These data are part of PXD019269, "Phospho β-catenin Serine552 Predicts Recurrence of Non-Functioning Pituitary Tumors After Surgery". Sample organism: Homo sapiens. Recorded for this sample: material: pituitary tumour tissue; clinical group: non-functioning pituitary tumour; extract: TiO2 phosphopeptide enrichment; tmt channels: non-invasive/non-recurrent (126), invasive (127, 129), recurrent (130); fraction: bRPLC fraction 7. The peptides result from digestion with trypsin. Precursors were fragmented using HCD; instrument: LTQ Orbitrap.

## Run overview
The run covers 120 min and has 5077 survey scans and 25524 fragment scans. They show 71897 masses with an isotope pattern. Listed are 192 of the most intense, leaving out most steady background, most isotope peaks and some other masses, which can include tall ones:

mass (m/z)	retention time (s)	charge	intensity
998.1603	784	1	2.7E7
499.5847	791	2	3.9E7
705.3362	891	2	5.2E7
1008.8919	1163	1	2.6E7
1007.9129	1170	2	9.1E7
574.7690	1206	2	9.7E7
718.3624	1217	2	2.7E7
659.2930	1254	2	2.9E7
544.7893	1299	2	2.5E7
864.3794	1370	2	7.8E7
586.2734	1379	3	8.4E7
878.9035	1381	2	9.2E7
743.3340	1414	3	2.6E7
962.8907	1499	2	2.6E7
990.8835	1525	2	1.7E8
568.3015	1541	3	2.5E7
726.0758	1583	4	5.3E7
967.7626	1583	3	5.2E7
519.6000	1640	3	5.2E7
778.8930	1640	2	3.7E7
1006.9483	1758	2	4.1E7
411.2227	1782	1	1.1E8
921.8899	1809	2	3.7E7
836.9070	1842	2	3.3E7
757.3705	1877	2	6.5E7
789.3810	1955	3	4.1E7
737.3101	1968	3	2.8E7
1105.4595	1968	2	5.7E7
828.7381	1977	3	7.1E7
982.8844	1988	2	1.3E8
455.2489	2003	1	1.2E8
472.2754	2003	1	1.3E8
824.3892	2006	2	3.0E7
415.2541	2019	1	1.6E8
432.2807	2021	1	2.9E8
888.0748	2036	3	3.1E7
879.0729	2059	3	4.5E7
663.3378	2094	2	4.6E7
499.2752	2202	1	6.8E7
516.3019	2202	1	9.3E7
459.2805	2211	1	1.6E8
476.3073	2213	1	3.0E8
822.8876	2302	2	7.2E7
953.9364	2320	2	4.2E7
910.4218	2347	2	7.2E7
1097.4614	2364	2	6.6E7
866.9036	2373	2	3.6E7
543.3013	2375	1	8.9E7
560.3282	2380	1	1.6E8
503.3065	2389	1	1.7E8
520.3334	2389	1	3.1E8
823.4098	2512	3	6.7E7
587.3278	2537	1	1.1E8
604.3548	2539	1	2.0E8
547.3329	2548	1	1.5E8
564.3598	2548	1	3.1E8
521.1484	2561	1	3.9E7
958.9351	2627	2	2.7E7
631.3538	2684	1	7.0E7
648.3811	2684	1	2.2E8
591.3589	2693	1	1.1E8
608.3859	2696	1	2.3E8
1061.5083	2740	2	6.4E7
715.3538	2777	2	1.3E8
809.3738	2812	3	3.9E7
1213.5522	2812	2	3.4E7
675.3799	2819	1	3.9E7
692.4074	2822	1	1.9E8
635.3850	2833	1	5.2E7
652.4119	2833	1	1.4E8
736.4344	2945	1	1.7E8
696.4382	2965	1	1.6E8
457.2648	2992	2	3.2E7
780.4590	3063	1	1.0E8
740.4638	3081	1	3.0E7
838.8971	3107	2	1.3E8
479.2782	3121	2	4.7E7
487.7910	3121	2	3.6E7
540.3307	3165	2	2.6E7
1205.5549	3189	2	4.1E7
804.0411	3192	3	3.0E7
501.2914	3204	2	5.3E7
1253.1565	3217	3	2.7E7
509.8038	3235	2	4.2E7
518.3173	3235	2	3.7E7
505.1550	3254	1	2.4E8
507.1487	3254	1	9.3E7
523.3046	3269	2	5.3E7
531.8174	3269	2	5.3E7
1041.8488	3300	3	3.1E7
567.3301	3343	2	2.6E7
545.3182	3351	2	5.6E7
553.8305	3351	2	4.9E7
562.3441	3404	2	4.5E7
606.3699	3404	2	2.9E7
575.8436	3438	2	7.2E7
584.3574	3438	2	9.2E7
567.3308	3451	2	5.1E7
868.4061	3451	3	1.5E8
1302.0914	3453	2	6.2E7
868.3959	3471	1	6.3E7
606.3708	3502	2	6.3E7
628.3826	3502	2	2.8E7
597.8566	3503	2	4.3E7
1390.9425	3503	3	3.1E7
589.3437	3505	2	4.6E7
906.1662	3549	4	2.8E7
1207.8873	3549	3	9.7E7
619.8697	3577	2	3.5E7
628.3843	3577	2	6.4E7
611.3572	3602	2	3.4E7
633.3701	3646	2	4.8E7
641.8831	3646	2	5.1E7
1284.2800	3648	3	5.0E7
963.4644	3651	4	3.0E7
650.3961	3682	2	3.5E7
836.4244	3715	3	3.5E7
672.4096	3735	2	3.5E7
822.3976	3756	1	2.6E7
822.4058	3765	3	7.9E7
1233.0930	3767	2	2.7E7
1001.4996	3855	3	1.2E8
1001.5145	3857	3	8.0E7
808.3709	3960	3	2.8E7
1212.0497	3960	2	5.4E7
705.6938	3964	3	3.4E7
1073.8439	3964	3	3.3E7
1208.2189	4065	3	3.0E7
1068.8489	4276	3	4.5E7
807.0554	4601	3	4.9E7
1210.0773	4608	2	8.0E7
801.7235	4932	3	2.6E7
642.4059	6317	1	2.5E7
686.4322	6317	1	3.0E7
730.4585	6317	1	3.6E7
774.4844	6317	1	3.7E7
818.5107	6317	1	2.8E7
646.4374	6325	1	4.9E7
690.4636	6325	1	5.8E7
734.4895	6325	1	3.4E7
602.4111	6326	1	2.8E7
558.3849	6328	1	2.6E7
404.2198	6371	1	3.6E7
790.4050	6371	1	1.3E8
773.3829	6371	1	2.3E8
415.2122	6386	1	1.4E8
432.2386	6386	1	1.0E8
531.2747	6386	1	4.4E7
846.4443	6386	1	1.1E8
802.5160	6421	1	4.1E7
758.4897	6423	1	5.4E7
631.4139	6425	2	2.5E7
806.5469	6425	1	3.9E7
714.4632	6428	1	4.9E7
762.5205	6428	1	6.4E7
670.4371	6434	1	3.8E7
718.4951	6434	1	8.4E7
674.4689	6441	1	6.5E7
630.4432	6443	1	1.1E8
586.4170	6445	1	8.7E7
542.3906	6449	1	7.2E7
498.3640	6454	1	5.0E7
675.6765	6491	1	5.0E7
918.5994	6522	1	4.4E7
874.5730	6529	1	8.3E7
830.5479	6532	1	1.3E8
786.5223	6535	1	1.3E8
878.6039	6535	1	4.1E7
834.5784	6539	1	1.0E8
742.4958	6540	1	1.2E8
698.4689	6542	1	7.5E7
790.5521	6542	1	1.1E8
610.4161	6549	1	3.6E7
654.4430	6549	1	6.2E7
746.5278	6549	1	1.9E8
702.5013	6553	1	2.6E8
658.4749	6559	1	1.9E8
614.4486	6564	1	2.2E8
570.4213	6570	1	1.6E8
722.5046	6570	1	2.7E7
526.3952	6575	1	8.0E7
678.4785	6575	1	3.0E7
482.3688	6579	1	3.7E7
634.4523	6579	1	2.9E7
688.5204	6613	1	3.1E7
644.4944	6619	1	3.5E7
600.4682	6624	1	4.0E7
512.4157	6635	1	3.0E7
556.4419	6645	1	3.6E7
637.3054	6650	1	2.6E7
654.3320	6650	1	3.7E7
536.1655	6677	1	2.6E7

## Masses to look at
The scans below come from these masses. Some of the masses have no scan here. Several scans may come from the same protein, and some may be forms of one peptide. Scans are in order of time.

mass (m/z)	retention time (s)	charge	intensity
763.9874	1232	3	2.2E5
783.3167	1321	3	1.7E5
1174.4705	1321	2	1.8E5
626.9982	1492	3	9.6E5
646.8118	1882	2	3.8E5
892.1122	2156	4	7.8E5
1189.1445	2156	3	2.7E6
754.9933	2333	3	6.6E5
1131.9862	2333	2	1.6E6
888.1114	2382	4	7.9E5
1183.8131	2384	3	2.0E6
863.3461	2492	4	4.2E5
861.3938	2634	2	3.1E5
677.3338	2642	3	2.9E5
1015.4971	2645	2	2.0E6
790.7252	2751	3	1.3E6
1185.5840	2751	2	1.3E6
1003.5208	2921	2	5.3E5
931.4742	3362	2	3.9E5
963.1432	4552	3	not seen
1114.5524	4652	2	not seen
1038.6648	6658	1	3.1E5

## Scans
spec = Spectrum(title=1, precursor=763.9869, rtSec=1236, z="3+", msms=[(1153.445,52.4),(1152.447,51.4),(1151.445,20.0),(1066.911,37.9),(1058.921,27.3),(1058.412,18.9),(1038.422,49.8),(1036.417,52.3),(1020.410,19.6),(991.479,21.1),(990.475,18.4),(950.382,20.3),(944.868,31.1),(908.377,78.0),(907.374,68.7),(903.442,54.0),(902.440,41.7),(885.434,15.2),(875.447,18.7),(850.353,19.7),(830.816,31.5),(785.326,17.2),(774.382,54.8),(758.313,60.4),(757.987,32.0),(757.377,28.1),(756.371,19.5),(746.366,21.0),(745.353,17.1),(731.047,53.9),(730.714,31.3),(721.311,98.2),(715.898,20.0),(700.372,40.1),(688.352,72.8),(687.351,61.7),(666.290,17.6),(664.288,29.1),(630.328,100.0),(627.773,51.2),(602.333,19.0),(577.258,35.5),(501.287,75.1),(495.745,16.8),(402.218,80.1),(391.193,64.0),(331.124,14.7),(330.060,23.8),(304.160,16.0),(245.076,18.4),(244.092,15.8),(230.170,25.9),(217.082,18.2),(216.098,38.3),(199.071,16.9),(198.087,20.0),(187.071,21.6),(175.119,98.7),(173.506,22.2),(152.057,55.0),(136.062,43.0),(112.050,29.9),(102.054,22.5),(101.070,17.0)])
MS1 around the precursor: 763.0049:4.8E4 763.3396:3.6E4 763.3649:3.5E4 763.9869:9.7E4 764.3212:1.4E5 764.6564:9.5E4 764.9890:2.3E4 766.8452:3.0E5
First choice: unidentified

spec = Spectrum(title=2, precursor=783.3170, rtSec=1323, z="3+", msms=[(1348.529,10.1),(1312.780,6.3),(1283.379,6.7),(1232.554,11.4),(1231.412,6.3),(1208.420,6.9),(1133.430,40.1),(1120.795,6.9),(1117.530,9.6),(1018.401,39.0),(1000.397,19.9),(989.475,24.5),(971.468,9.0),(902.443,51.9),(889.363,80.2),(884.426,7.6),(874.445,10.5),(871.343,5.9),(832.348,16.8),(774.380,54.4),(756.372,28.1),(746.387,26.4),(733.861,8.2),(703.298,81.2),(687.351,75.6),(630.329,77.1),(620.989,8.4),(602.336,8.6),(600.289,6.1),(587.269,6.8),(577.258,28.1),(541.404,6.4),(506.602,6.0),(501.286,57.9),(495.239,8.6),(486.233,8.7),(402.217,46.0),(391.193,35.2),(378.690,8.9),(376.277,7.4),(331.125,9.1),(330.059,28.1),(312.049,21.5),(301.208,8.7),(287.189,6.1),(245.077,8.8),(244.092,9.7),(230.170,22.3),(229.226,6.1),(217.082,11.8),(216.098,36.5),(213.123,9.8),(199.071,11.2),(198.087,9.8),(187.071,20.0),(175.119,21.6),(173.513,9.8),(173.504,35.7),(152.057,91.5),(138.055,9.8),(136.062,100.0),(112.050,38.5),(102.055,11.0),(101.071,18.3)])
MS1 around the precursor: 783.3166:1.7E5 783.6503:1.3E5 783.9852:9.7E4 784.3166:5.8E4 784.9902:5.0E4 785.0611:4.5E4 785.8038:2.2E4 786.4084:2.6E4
First choice: (+229.16)-GDVEGSQSQDEGEGS(+79.97)GESER, 99%
From: Structural maintenance of chromosomes protein 3 (SMC3, Q9UQE7)
Assignments: immonium Q 101.07; immonium E 102.06; y1 175.12; int. EG 187.07; int. SQ-H2O 198.09; int. ES-H2O 199.07; int. SQ 216.10; int. ES 217.08; tag ion 230.17; int. QD 244.09; int. DE 245.08; b1 287.19; int. SQD 331.13; y3 391.19; b2 402.22; b3 501.29; y5 577.26; a4 602.34; b4 630.33; b5 687.35; y7-H3PO4 703.30; a6 746.39; b6-H2O 756.37; b6 774.38; y8-H3PO4 832.35; a7 874.45; b7-H2O 884.43; y9-H3PO4 889.36; b7 902.44; b8-H2O 971.47; b8 989.48; y10-H3PO4 1018.40; b9 1117.53; y11-H3PO4 1133.43; y11 1231.41; b10 1232.55; y13-H3PO4 1348.53

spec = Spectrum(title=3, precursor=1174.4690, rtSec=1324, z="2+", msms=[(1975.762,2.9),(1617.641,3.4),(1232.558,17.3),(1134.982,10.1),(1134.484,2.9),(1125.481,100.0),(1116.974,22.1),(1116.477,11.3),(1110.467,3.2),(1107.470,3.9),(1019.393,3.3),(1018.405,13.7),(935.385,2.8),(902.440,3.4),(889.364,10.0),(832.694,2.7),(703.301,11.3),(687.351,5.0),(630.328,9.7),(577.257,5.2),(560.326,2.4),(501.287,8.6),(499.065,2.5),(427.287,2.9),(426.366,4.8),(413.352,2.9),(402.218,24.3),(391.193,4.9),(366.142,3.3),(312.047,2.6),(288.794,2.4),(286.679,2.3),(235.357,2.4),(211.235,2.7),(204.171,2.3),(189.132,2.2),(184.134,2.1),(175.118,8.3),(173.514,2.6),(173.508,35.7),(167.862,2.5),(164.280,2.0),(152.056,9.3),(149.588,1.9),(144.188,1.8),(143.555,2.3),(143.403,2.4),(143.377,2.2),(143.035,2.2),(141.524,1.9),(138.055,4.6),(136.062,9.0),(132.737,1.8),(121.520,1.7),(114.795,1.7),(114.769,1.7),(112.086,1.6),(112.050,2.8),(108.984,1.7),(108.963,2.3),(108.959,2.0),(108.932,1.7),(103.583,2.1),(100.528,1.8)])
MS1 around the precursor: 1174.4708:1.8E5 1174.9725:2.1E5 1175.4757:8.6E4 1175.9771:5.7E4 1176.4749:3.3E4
The same neutral mass as scan 2, in a different charge state and at about the same time. The peaks in common include scan 2's b3, b4, b5, b7, b10, y1, y3 and y5.
First choice: (+229.16)-GDVEGSQSQDEGEGS(+79.97)GESER, 99%
From: Structural maintenance of chromosomes protein 3 (SMC3, Q9UQE7)
Assignments: immonium R-NH3 112.09; y1 175.12; y3 391.19; b2 402.22; b3 501.29; y5 577.26; b4 630.33; b5 687.35; y7-H3PO4 703.30; y9-H3PO4 889.36; b7 902.44; y10-H3PO4 1018.41; parent-H3PO4²⁺ 1125.48; b10 1232.56

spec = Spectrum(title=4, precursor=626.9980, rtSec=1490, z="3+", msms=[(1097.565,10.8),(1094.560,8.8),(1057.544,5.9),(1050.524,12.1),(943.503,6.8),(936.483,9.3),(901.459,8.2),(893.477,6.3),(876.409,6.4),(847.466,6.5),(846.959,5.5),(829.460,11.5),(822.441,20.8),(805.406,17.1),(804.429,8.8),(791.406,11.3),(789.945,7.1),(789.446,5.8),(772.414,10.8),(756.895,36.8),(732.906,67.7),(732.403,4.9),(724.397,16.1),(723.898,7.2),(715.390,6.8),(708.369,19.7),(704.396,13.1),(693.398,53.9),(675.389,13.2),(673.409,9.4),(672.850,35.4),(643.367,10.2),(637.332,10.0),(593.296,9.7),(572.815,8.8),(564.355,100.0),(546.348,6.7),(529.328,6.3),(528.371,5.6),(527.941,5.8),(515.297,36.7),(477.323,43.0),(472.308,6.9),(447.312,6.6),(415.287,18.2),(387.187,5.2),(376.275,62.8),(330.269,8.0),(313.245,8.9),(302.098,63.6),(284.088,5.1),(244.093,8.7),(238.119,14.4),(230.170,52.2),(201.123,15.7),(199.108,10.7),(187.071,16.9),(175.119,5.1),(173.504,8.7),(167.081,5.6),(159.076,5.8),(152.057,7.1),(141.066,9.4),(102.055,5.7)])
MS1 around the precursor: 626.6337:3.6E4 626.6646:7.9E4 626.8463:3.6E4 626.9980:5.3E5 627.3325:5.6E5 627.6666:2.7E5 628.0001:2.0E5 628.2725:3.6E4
First choice: ADDLGK(+229.16)GGNEESTK(+229.16), 99%
From: Superoxide dismutase [Cu-Zn] (SOD1, P00441)
Assignments: immonium E 102.06; a2 159.08; b2 187.07; tag ion 230.17; int. NE 244.09; b3-H2O 284.09; b3 302.10; y1 376.28; int. GK(+229.16) 415.29; int. GK(+229.16)G 472.31; y2 477.32; int. LGK(+229.16) 528.37; int. GK(+229.16)GG 529.33; y3-H2O 546.35; y3 564.36; y4-H2O 675.39; y4 693.40; y9²⁺ 704.40; y10-H2O²⁺ 723.90; y10-NH3²⁺ 724.40; y10²⁺ 732.91; y11²⁺ 789.45; y11²⁺ iso1 789.95; y5-H2O 804.43; y5 822.44; b6 829.46; y12²⁺ 846.96; y12²⁺ iso1 847.47; y6 936.48; b8 943.50; y8 1050.52; b9 1057.54

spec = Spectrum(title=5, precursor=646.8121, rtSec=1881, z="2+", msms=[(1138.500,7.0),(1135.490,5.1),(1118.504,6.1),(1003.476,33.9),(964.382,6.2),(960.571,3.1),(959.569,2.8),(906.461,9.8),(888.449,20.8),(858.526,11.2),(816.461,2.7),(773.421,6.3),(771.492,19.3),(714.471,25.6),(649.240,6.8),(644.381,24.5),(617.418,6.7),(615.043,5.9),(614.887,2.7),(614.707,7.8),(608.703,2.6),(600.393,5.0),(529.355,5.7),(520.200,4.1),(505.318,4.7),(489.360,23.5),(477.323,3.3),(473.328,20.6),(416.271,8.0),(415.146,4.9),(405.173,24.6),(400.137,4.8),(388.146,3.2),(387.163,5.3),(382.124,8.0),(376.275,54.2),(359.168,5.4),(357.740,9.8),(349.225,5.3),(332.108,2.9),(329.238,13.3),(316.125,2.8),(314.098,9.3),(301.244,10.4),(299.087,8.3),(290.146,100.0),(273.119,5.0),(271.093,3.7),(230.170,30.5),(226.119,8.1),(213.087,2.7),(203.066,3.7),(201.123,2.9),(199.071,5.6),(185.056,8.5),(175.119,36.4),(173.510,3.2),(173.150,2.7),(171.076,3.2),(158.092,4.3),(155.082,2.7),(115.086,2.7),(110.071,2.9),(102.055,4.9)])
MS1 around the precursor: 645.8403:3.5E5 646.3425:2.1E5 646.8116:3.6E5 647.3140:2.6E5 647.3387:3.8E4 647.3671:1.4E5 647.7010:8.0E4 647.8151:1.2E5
First choice: (+229.16)-VSLDEDN(+0.98)DR, 99%
From: Seizure 6-like protein 2 (SEZ6L2, Q6UXD5)
Assignments: immonium E 102.06; y1-NH3 158.09; y1 175.12; int. SL 201.12; tag ion 230.17; y2-NH3 273.12; y2 290.15; a1 301.24; b1 329.24; y3-H2O 387.16; y3-NH3 388.15; y3 405.17; b2 416.27; y4 520.20; b3 529.36; b4 644.38; y5 649.24; b5 773.42; b6 888.45; y8 964.38; b7 1003.48; b8 1118.50

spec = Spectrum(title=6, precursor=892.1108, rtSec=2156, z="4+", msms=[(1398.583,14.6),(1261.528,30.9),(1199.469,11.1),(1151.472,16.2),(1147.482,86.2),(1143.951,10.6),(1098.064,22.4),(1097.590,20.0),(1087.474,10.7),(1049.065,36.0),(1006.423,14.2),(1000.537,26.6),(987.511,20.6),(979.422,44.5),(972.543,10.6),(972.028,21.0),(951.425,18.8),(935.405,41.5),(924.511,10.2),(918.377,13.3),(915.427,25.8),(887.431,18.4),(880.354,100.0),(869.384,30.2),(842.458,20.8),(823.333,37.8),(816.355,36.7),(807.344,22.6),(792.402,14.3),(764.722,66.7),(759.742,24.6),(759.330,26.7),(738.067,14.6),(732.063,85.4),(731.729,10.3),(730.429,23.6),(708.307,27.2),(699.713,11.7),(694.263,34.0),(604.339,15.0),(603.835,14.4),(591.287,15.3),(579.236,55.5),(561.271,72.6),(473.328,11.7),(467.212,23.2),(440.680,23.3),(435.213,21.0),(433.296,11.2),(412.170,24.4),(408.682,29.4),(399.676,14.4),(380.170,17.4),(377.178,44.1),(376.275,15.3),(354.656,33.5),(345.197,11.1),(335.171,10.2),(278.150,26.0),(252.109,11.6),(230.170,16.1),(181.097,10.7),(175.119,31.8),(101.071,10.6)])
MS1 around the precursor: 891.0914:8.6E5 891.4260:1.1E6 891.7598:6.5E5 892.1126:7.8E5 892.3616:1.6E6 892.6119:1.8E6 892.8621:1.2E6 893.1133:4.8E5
First choice: (+229.16)-DTDM(+15.99)DGVGDQC(+57.02)DNC(+57.02)PLEHNPDQLDSDSDR, 99%
From: Thrombospondin-1 (THBS1, P07996)
Assignments: immonium Q 101.07; y1 175.12; tag ion 230.17; int. HN 252.11; b1 345.20; y3 377.18; b3 561.27; y5 579.24; int. PLEHN 591.29; y6 694.26; b4 708.31; b5-CH4SO 759.33; y7 807.34; b6-CH4SO 816.36; b5 823.33; y15²⁺ 869.38; b6 880.35; b7-CH4SO 915.43; y8-NH3 918.38; y8 935.41; a7 951.43; b7 979.42; y17²⁺ 1006.42; b9-CH4SO 1087.47; y19²⁺ 1143.95; y10 1147.48; b9 1151.47; y20-NH3²⁺ 1199.47; y11 1261.53; y12 1398.58

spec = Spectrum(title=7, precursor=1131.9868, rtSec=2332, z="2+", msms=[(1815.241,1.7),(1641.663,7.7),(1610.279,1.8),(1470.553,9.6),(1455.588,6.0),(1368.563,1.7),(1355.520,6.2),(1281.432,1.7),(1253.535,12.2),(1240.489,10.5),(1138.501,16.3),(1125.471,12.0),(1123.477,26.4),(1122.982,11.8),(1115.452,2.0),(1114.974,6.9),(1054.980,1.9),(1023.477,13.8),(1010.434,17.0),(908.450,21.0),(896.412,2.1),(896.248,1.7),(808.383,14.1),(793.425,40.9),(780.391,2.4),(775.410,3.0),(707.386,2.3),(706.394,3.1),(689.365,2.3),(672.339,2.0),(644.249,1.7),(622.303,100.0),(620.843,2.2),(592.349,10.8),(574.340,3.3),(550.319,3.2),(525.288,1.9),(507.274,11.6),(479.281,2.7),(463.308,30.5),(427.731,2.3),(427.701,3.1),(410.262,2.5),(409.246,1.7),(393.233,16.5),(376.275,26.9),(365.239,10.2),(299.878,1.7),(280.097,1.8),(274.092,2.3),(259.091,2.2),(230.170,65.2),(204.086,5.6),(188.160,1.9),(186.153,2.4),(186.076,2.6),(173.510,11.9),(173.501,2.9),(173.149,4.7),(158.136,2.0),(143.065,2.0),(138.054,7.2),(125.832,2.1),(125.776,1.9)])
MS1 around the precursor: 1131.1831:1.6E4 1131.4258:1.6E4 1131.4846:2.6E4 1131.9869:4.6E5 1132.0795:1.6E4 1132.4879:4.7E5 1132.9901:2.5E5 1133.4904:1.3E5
First choice: (+229.16)-YNDWSDDDDDSNESK(+229.16), 99%
From: Armadillo repeat-containing X-linked protein 3 (ARMCX3, Q9UH62)
Assignments: tag ion 230.17; a1 365.24; y1 376.28; b1 393.23; y2 463.31; a2 479.28; b2 507.27; y3-H2O 574.34; y3 592.35; b3 622.30; y4-NH3 689.37; y4 706.39; y5-H2O 775.41; a4 780.39; y5 793.43; b4 808.38; y6 908.45; b6 1010.43; y7 1023.48; parent-H2O²⁺ 1122.98; parent-NH3²⁺ 1123.48; b7 1125.47; y8 1138.50; b8 1240.49; y9 1253.54; b9 1355.52; y10 1368.56; y11 1455.59; b10 1470.55; y12 1641.66

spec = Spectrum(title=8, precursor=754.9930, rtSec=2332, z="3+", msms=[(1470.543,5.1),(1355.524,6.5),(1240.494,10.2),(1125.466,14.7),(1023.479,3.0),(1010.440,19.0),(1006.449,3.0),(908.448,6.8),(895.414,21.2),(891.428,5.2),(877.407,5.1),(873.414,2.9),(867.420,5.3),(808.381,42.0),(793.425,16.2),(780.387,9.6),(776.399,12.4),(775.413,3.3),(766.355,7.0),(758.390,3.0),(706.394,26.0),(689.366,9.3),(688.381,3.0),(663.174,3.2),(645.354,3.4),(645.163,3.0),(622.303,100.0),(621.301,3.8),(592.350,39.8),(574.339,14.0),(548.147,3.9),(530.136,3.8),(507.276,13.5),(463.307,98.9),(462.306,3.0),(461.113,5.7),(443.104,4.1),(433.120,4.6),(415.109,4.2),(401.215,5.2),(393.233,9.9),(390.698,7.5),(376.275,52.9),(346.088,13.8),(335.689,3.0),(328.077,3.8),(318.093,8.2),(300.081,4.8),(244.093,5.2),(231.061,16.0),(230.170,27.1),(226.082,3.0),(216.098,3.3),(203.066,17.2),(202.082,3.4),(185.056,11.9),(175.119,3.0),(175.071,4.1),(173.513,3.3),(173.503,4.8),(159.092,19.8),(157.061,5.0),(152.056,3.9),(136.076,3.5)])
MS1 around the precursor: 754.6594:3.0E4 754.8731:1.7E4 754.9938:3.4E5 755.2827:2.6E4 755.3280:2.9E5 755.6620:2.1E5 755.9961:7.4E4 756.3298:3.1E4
Same neutral mass as scan 7, at another charge and at about the same time. Shared peaks include scan 7's b10, y1, y2, y3, y4, y5, y6 and y7.
First choice: (+229.16)-YNDWSDDDDDSNESK(+229.16), 99%
From: Armadillo repeat-containing X-linked protein 3 (ARMCX3, Q9UH62)
Assignments: immonium Y 136.08; immonium W 159.09; int. SD-CO 175.07; int. SD-H2O 185.06; int. SN 202.08; int. SD 203.07; int. NE-CO 216.10; int. NE-H2O 226.08; tag ion 230.17; int. DD 231.06; int. NE 244.09; int. SDD-H2O 300.08; int. SDD 318.09; int. DDD 346.09; y1 376.28; b1 393.23; int. SDDD 433.12; int. DDDD 461.11; y2 463.31; b2 507.28; y3-H2O 574.34; y3 592.35; b3 622.30; y4-H2O 688.38; y4-NH3 689.37; y4 706.39; y5-H2O 775.41; y5-NH3 776.40; a4 780.39; y5 793.43; b4 808.38; a5 867.42; b5-H2O 877.41; y6-NH3 891.43; b5 895.41; y6 908.45; y7-NH3 1006.45; b6 1010.44; y7 1023.48; b7 1125.47; b8 1240.49; b9 1355.52; b10 1470.54

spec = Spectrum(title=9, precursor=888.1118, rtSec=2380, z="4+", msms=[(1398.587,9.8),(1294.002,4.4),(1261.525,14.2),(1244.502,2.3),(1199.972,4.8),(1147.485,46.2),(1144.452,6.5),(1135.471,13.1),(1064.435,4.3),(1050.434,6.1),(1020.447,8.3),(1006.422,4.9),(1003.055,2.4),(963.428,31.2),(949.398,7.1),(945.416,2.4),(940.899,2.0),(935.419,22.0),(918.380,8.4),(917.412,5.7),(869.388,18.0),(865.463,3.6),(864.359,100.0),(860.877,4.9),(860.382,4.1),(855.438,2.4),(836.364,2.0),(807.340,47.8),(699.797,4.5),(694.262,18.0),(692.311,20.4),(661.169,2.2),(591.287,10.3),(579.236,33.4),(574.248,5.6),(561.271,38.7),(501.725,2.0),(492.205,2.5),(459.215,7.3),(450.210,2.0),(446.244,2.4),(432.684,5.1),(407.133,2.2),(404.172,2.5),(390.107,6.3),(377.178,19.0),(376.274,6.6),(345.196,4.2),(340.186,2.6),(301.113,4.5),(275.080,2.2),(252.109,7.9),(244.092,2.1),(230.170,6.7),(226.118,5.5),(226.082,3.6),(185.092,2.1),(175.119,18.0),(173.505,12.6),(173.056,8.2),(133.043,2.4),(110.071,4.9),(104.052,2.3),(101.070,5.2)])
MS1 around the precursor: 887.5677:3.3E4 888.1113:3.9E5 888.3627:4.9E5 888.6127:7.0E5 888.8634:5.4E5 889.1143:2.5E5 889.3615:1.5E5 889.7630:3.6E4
Relative to scan 6, the neutral mass is about 16.00 Da lighter. The peaks in common include scan 6's y3, y5, y6, y10, y11, y12, y15²⁺ and y17²⁺. Moved by the same mass: that scan's b4 to 692.31, b5 to 807.34, b6 to 864.36, b7 to 963.43, b9 to 1135.47.
First choice: (+229.16)-DTDMDGVGDQC(+57.02)DNC(+57.02)PLEHNPDQLDSDSDR, 98%
From: Thrombospondin-1 (THBS1, P07996)
Assignments: immonium Q 101.07; immonium M 104.05; immonium H 110.07; immonium C(cam) 133.04; int. DG 173.06; y1 175.12; tag ion 230.17; int. DQ 244.09; int. HN 252.11; int. NC(+57.02) 275.08; int. GDQ 301.11; int. PLE 340.19; b1 345.20; y3 377.18; int. C(+57.02)DN 390.11; b2 446.24; y4 492.21; b3 561.27; y10²⁺ 574.25; y5 579.24; int. PLEHN 591.29; b4 692.31; y6 694.26; y12²⁺ 699.80; b5 807.34; a6 836.36; y15-H2O²⁺ 860.38; y15-NH3²⁺ 860.88; b6 864.36; y15²⁺ 869.39; y8-NH3 918.38; b7-H2O 945.42; y16²⁺ 949.40; b7 963.43; y17²⁺ 1006.42; b8 1020.45; y9 1050.43; b9 1135.47; y10 1147.49; y11-NH3 1244.50; y11 1261.53; y22²⁺ 1294.00; y12 1398.59

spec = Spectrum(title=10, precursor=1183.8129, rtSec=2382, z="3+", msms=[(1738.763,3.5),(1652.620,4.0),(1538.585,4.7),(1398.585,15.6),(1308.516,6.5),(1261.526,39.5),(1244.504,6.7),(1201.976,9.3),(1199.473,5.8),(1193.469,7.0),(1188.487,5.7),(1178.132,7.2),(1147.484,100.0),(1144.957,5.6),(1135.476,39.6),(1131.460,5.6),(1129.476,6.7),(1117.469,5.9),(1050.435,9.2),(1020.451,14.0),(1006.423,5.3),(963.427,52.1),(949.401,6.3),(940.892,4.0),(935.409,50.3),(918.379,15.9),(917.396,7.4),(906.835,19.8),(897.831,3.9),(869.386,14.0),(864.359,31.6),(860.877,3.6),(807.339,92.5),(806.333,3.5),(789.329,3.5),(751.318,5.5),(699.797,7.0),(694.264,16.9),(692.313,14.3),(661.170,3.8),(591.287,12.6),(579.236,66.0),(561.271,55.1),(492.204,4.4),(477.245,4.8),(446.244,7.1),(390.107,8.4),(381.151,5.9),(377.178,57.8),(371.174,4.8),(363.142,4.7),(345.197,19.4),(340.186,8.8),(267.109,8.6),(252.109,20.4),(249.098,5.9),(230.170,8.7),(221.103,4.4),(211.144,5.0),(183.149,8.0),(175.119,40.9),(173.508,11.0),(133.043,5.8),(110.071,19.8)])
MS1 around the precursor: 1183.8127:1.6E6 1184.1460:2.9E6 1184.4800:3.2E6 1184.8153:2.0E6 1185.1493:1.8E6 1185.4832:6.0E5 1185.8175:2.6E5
Same neutral mass as scan 9, in a different charge state and at about the same time. Recurring here: that scan's y9, y10, y11, y12, y12²⁺, y15²⁺, y16²⁺ and y17²⁺.
First choice: (+229.16)-DTDMDGVGDQC(+57.02)DNC(+57.02)PLEHNPDQLDSDSDR, 99%
From: Thrombospondin-1 (THBS1, P07996)
Assignments: immonium H 110.07; immonium C(cam) 133.04; y1 175.12; int. PL-CO 183.15; int. PL 211.14; tag ion 230.17; int. EH-H2O 249.10; int. HN 252.11; int. EH 267.11; int. PLE 340.19; b1 345.20; int. EHN-H2O 363.14; int. C(+57.02)PL 371.17; y3 377.18; int. EHN 381.15; int. C(+57.02)DN 390.11; b2 446.24; int. PLEH 477.25; y4 492.20; b3 561.27; y5 579.24; int. PLEHN 591.29; b4 692.31; y6 694.26; y12²⁺ 699.80; b5-H2O 789.33; b5 807.34; y15-NH3²⁺ 860.88; b6 864.36; y15²⁺ 869.39; y8-H2O 917.40; y8-NH3 918.38; y8 935.41; y16-NH3²⁺ 940.89; y16²⁺ 949.40; b7 963.43; y17²⁺ 1006.42; b8 1020.45; y9 1050.44; b9-H2O 1117.47; y10-H2O 1129.48; b9 1135.48; b18²⁺ 1144.96; y10 1147.48; parent-NH3³⁺ 1178.13; b19-NH3²⁺ 1193.47; y20-NH3²⁺ 1199.47; b19²⁺ 1201.98; y11-NH3 1244.50; y11 1261.53; y12 1398.59; b12 1538.59; b13 1652.62

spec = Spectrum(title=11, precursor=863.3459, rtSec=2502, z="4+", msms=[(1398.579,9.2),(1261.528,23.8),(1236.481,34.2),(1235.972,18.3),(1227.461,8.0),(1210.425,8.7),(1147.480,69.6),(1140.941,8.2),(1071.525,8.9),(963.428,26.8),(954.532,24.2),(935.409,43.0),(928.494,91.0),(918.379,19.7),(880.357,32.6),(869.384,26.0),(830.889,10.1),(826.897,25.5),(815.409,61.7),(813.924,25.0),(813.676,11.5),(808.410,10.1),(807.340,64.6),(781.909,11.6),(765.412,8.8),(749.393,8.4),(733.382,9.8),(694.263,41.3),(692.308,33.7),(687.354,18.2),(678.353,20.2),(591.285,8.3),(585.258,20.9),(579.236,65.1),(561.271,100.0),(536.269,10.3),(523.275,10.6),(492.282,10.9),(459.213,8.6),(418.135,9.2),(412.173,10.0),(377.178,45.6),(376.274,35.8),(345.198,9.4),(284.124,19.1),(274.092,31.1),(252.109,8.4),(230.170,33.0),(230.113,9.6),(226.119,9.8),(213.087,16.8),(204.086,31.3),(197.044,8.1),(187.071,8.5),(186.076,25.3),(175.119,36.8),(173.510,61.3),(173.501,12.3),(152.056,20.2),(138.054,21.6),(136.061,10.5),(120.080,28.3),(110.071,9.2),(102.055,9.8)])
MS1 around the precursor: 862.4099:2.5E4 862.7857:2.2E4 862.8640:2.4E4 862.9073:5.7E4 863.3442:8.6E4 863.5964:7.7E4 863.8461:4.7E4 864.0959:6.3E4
Compared with scan 6, this peptide measures about 115.06 Da lighter. Recurring here: that scan's y5, y6, y7, y8, y10, y11, y12 and y15²⁺.
First choice: (+229.16)-TDM(+15.99)DGVGDQC(+57.02)DNC(+57.02)PLEHNPDQLDSDSDR, 80%; alternatively (+229.16)-TDMDGVGDQC(+57.02)DNC(+57.02)P(+15.99)LEHNPDQLDSDSDR, 5%; alternatively something unlisted, 15%
Same sequence; the site is what is uncertain.
From: Thrombospondin-1 (THBS1, P07996)
Assignments under the best match: immonium E 102.06; immonium H 110.07; y1 175.12; tag ion 230.17; y3 377.18; y5 579.24; int. PLEHN 591.29; y6 694.26; y7 807.34; y15²⁺ 869.38; y8-NH3 918.38; y8 935.41; y10 1147.48; y11 1261.53; y12 1398.58

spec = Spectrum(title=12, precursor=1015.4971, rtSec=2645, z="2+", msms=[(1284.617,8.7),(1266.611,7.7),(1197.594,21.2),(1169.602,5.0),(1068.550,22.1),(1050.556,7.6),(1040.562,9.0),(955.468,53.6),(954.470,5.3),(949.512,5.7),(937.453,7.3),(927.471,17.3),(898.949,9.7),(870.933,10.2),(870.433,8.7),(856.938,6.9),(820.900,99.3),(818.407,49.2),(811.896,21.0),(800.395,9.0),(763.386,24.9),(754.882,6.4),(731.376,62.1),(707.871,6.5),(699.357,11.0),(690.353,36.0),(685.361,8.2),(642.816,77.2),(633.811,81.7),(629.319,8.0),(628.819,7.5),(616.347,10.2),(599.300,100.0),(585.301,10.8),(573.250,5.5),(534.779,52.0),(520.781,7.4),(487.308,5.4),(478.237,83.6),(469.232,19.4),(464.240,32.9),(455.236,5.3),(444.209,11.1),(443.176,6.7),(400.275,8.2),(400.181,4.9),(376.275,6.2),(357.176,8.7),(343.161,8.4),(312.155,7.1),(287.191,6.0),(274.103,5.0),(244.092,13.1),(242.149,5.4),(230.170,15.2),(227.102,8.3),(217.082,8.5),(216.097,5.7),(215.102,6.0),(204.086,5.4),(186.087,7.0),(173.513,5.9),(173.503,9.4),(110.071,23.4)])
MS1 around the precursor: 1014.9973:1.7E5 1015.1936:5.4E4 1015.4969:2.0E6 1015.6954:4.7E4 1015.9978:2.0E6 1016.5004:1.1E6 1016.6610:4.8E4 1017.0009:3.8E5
First choice: (+229.16)-GISEDSHLESLQDVGQS, 99%
From: Microtubule-associated protein 4 (MAP4, P27816)
Assignments: immonium H 110.07; int. GQ 186.09; int. DV 215.10; y2-H2O 216.10; y2-NH3 217.08; tag ion 230.17; int. LQ 242.15; int. QD 244.09; y3-NH3 274.10; b1 287.19; int. QDV 343.16; int. LQD 357.18; int. QDVG 400.18; b2 400.28; int. SLQD 444.21; b3 487.31; b8²⁺ 534.78; b9²⁺ 599.30; b4 616.35; b10-H2O²⁺ 633.81; b10²⁺ 642.82; b11-H2O²⁺ 690.35; b11²⁺ 699.36; b5 731.38; b12²⁺ 763.39; b6-H2O 800.40; b13-H2O²⁺ 811.90; b6 818.41; b13²⁺ 820.90; b14²⁺ 870.43; b14²⁺ iso1 870.93; b15²⁺ 898.95; a7 927.47; b7-H2O 937.45; b16-NH3²⁺ 954.47; b7 955.47; a8 1040.56; b8 1068.55; a9 1169.60; b9 1197.59; b10-H2O 1266.61; b10 1284.62

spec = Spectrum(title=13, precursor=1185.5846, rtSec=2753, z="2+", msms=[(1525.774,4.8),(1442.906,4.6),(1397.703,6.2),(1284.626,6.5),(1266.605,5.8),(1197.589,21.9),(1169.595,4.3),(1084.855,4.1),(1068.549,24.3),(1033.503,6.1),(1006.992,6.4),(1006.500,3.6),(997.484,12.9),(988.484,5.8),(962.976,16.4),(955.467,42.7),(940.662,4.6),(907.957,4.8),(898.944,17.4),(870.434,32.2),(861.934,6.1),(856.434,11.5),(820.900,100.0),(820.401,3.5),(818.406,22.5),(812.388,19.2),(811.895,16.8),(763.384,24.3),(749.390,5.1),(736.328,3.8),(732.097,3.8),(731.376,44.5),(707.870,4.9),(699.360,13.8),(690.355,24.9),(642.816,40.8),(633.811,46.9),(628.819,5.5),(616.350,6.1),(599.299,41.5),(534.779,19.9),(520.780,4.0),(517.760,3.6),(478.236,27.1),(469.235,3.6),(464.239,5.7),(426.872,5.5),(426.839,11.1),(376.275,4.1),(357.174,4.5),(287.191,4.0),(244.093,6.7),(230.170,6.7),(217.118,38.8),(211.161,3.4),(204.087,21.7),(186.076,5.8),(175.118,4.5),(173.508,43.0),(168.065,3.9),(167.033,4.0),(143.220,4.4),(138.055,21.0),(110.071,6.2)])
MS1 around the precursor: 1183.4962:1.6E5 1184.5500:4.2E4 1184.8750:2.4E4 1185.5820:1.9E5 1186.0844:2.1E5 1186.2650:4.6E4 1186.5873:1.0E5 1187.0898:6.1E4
Against scan 12, this peptide measures about 340.17 Da heavier. Shared peaks include that scan's b9, b10, b10²⁺, b11²⁺, b12²⁺, b13²⁺, b14²⁺ and b15²⁺.
First choice: (+229.16)-GISEDSHLESLQDVGQSAAPT, 99%
From: Microtubule-associated protein 4 (MAP4, P27816)
Assignments: immonium H 110.07; y2 217.12; tag ion 230.17; int. QD 244.09; b1 287.19; int. LQD 357.17; b4 616.35; b10-H2O²⁺ 633.81; b10²⁺ 642.82; b11-H2O²⁺ 690.36; b11²⁺ 699.36; b5 731.38; b12²⁺ 763.38; b13-H2O²⁺ 811.90; b13-NH3²⁺ 812.39; b6 818.41; y16²⁺ 820.40; b13²⁺ 820.90; b14²⁺ 870.43; b15²⁺ 898.94; b7 955.47; b16²⁺ 962.98; b17-H2O²⁺ 997.48; b18-NH3²⁺ 1033.50; b8 1068.55; a9 1169.60; b9 1197.59; b10-H2O 1266.61; b10 1284.63; b11 1397.70; b12 1525.77

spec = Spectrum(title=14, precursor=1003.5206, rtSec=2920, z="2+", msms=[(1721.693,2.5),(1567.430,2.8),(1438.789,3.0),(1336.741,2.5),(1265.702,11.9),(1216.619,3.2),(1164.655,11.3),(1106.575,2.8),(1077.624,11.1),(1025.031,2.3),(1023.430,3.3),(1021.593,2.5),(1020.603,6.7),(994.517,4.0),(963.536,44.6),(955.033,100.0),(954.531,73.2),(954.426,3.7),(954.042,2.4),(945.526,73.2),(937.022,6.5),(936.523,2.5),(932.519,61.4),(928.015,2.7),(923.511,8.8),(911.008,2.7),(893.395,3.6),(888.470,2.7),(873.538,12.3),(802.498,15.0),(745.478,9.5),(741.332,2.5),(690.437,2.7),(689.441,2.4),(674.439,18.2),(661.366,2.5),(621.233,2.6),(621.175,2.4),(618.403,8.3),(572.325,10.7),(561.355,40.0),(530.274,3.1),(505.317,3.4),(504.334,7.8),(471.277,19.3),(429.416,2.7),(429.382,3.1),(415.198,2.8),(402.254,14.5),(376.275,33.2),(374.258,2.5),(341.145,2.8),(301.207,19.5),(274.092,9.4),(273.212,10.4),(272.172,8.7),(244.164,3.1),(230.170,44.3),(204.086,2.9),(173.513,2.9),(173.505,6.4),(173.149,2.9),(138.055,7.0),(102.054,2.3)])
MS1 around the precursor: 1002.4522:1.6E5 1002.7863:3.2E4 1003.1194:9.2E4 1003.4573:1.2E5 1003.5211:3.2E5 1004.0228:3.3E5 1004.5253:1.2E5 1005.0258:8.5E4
First choice: (+229.16)-ATS(+79.97)TATSGFAGAIGQK(+229.16), 80%; alternatively (+229.16)-ATST(+79.97)ATSGFAGAIGQK(+229.16), 15%
Same sequence; the site is what is uncertain.
From: Peroxisomal multifunctional enzyme type 2 (HSD17B4, P51659)
Assignments under the best match: tag ion 230.17; a1 273.21; b1 301.21; a2 374.26; y1 376.28; b2 402.25; b3-H3PO4 471.28; y2 504.33; y3 561.36; b4-H3PO4 572.33; y4 674.44; b5 741.33; y5 745.48; y6 802.50; y7 873.54; b8-H3PO4 888.47; parent-H3PO4²⁺ 954.53; parent-H3PO4²⁺ iso1 955.03; parent-H2O²⁺ 994.52; y8 1020.60; y9 1077.62; b10-H3PO4 1106.58; y10 1164.66; y11 1265.70; y12 1336.74

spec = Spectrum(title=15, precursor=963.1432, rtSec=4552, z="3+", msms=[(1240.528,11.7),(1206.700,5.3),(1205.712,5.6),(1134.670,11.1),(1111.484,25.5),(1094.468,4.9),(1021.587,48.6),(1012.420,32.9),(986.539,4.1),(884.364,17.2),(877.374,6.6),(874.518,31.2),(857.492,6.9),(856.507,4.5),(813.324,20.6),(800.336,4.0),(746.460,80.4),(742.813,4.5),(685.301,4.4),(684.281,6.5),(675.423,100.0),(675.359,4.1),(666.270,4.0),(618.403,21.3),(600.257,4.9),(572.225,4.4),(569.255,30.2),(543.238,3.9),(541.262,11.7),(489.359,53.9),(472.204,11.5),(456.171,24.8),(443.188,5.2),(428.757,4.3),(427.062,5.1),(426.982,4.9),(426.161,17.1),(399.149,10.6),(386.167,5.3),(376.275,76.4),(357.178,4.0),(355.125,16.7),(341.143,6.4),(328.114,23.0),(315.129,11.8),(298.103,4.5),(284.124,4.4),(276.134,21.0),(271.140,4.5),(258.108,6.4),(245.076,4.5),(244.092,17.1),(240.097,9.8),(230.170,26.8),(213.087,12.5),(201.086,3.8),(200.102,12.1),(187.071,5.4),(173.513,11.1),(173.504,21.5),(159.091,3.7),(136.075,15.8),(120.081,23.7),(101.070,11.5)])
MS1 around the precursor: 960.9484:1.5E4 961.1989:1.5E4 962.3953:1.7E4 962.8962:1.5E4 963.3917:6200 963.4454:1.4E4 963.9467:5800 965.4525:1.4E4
First choice: DPDAGIDEAQVEQDAQALFQAGELK(+229.16), 99%
From: Annexin A5 (ANXA5, P08758)
Assignments: immonium Q 101.07; immonium F 120.08; int. DA 187.07; int. AQ 200.10; int. EA 201.09; b2 213.09; tag ion 230.17; int. EQ-H2O 240.10; int. QD 244.09; int. DE 245.08; int. EQ 258.11; int. AQA 271.14; int. FQ 276.13; int. PDA 284.12; int. QDA 315.13; b3 328.11; int. PDAG 341.14; int. QVE 357.18; y1 376.28; int. DAQA 386.17; b4 399.15; y6-H2O²⁺ 428.76; int. QDAQ 443.19; b5 456.17; int. VEQD 472.20; y2 489.36; a6 541.26; b6 569.26; y3 618.40; b7-H2O 666.27; y4 675.42; b7 684.28; y5 746.46; b8 813.32; y6-H2O 856.51; y6-NH3 857.49; y6 874.52; b9 884.36; b10 1012.42; y7 1021.59; b11-NH3 1094.47; b11 1111.48; y8 1134.67; y9 1205.71; b12 1240.53

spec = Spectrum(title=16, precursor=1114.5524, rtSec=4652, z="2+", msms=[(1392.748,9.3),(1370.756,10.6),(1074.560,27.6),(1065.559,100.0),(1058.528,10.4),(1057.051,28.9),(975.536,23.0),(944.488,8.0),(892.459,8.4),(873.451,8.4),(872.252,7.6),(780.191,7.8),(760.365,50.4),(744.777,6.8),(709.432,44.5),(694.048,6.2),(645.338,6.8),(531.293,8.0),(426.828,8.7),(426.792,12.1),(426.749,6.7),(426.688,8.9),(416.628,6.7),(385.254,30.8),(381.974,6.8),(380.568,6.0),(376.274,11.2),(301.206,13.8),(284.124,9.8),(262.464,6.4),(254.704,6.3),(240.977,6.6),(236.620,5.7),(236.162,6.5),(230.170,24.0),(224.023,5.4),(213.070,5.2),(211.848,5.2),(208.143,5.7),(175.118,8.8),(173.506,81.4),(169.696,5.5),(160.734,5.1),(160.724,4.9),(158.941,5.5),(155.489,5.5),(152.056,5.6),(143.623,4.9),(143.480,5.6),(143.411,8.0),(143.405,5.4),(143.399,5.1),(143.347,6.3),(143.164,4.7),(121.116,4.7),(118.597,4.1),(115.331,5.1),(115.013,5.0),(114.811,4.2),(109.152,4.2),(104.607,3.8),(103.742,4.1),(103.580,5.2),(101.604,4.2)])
First choice: (+229.16)-ATENDIANFFS(+79.97)PLNPIR, 99%
From: Heterogeneous nuclear ribonucleoprotein H3 (HNRNPH3, P31942)
Assignments: y1 175.12; tag ion 230.17; b1 301.21; y3 385.25; b3 531.29; b4 645.34; y6 709.43; b5 760.37; b6 873.45; b7 944.49; b8 1058.53; parent-H3PO4²⁺ 1065.56; y12-H3PO4 1370.76

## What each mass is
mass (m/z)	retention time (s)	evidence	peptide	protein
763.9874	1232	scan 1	unlabelled	-
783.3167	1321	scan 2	(+229.16)-GDVEGSQSQDEGEGS(+79.97)GESER	SMC3
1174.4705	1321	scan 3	(+229.16)-GDVEGSQSQDEGEGS(+79.97)GESER	SMC3
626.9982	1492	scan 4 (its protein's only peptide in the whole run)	ADDLGK(+229.16)GGNEESTK(+229.16)	SOD1 (rests on one peptide)
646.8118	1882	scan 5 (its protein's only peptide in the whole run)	(+229.16)-VSLDEDN(+0.98)DR	SEZ6L2 (rests on one peptide)
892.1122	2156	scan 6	(+229.16)-DTDM(+15.99)DGVGDQC(+57.02)DNC(+57.02)PLEHNPDQLDSDSDR	THBS1
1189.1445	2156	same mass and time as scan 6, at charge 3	(+229.16)-DTDM(+15.99)DGVGDQC(+57.02)DNC(+57.02)PLEHNPDQLDSDSDR	THBS1
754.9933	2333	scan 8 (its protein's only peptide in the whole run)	(+229.16)-YNDWSDDDDDSNESK(+229.16)	ARMCX3 (rests on one peptide)
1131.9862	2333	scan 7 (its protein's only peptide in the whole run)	(+229.16)-YNDWSDDDDDSNESK(+229.16)	ARMCX3 (rests on one peptide)
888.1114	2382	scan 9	(+229.16)-DTDMDGVGDQC(+57.02)DNC(+57.02)PLEHNPDQLDSDSDR	THBS1
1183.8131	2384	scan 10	(+229.16)-DTDMDGVGDQC(+57.02)DNC(+57.02)PLEHNPDQLDSDSDR	THBS1
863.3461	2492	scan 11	(+229.16)-TDM(+15.99)DGVGDQC(+57.02)DNC(+57.02)PLEHNPDQLDSDSDR (site uncertain)	THBS1
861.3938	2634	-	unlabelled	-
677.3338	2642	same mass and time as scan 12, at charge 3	(+229.16)-GISEDSHLESLQDVGQS	MAP4
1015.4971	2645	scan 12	(+229.16)-GISEDSHLESLQDVGQS	MAP4
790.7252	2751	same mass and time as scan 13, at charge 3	(+229.16)-GISEDSHLESLQDVGQSAAPT	MAP4
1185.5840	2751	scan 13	(+229.16)-GISEDSHLESLQDVGQSAAPT	MAP4
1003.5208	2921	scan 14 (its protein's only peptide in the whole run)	(+229.16)-ATS(+79.97)TATSGFAGAIGQK(+229.16) (site uncertain)	HSD17B4 (rests on one peptide)
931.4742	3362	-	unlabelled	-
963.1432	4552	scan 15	DPDAGIDEAQVEQDAQALFQAGELK(+229.16)	ANXA5
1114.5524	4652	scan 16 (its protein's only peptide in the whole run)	(+229.16)-ATENDIANFFS(+79.97)PLNPIR	HNRNPH3 (rests on one peptide)
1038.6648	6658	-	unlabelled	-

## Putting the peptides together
- Scans 6, 9, 10 and 11: 2 peptides of Thrombospondin-1 (THBS1, P07996). These scans cover residues 823-851 of its 1170 residues.
- Scans 12 and 13: 2 peptides of Microtubule-associated protein 4 (MAP4, P27816). These scans cover residues 600-620 of its 1152 residues.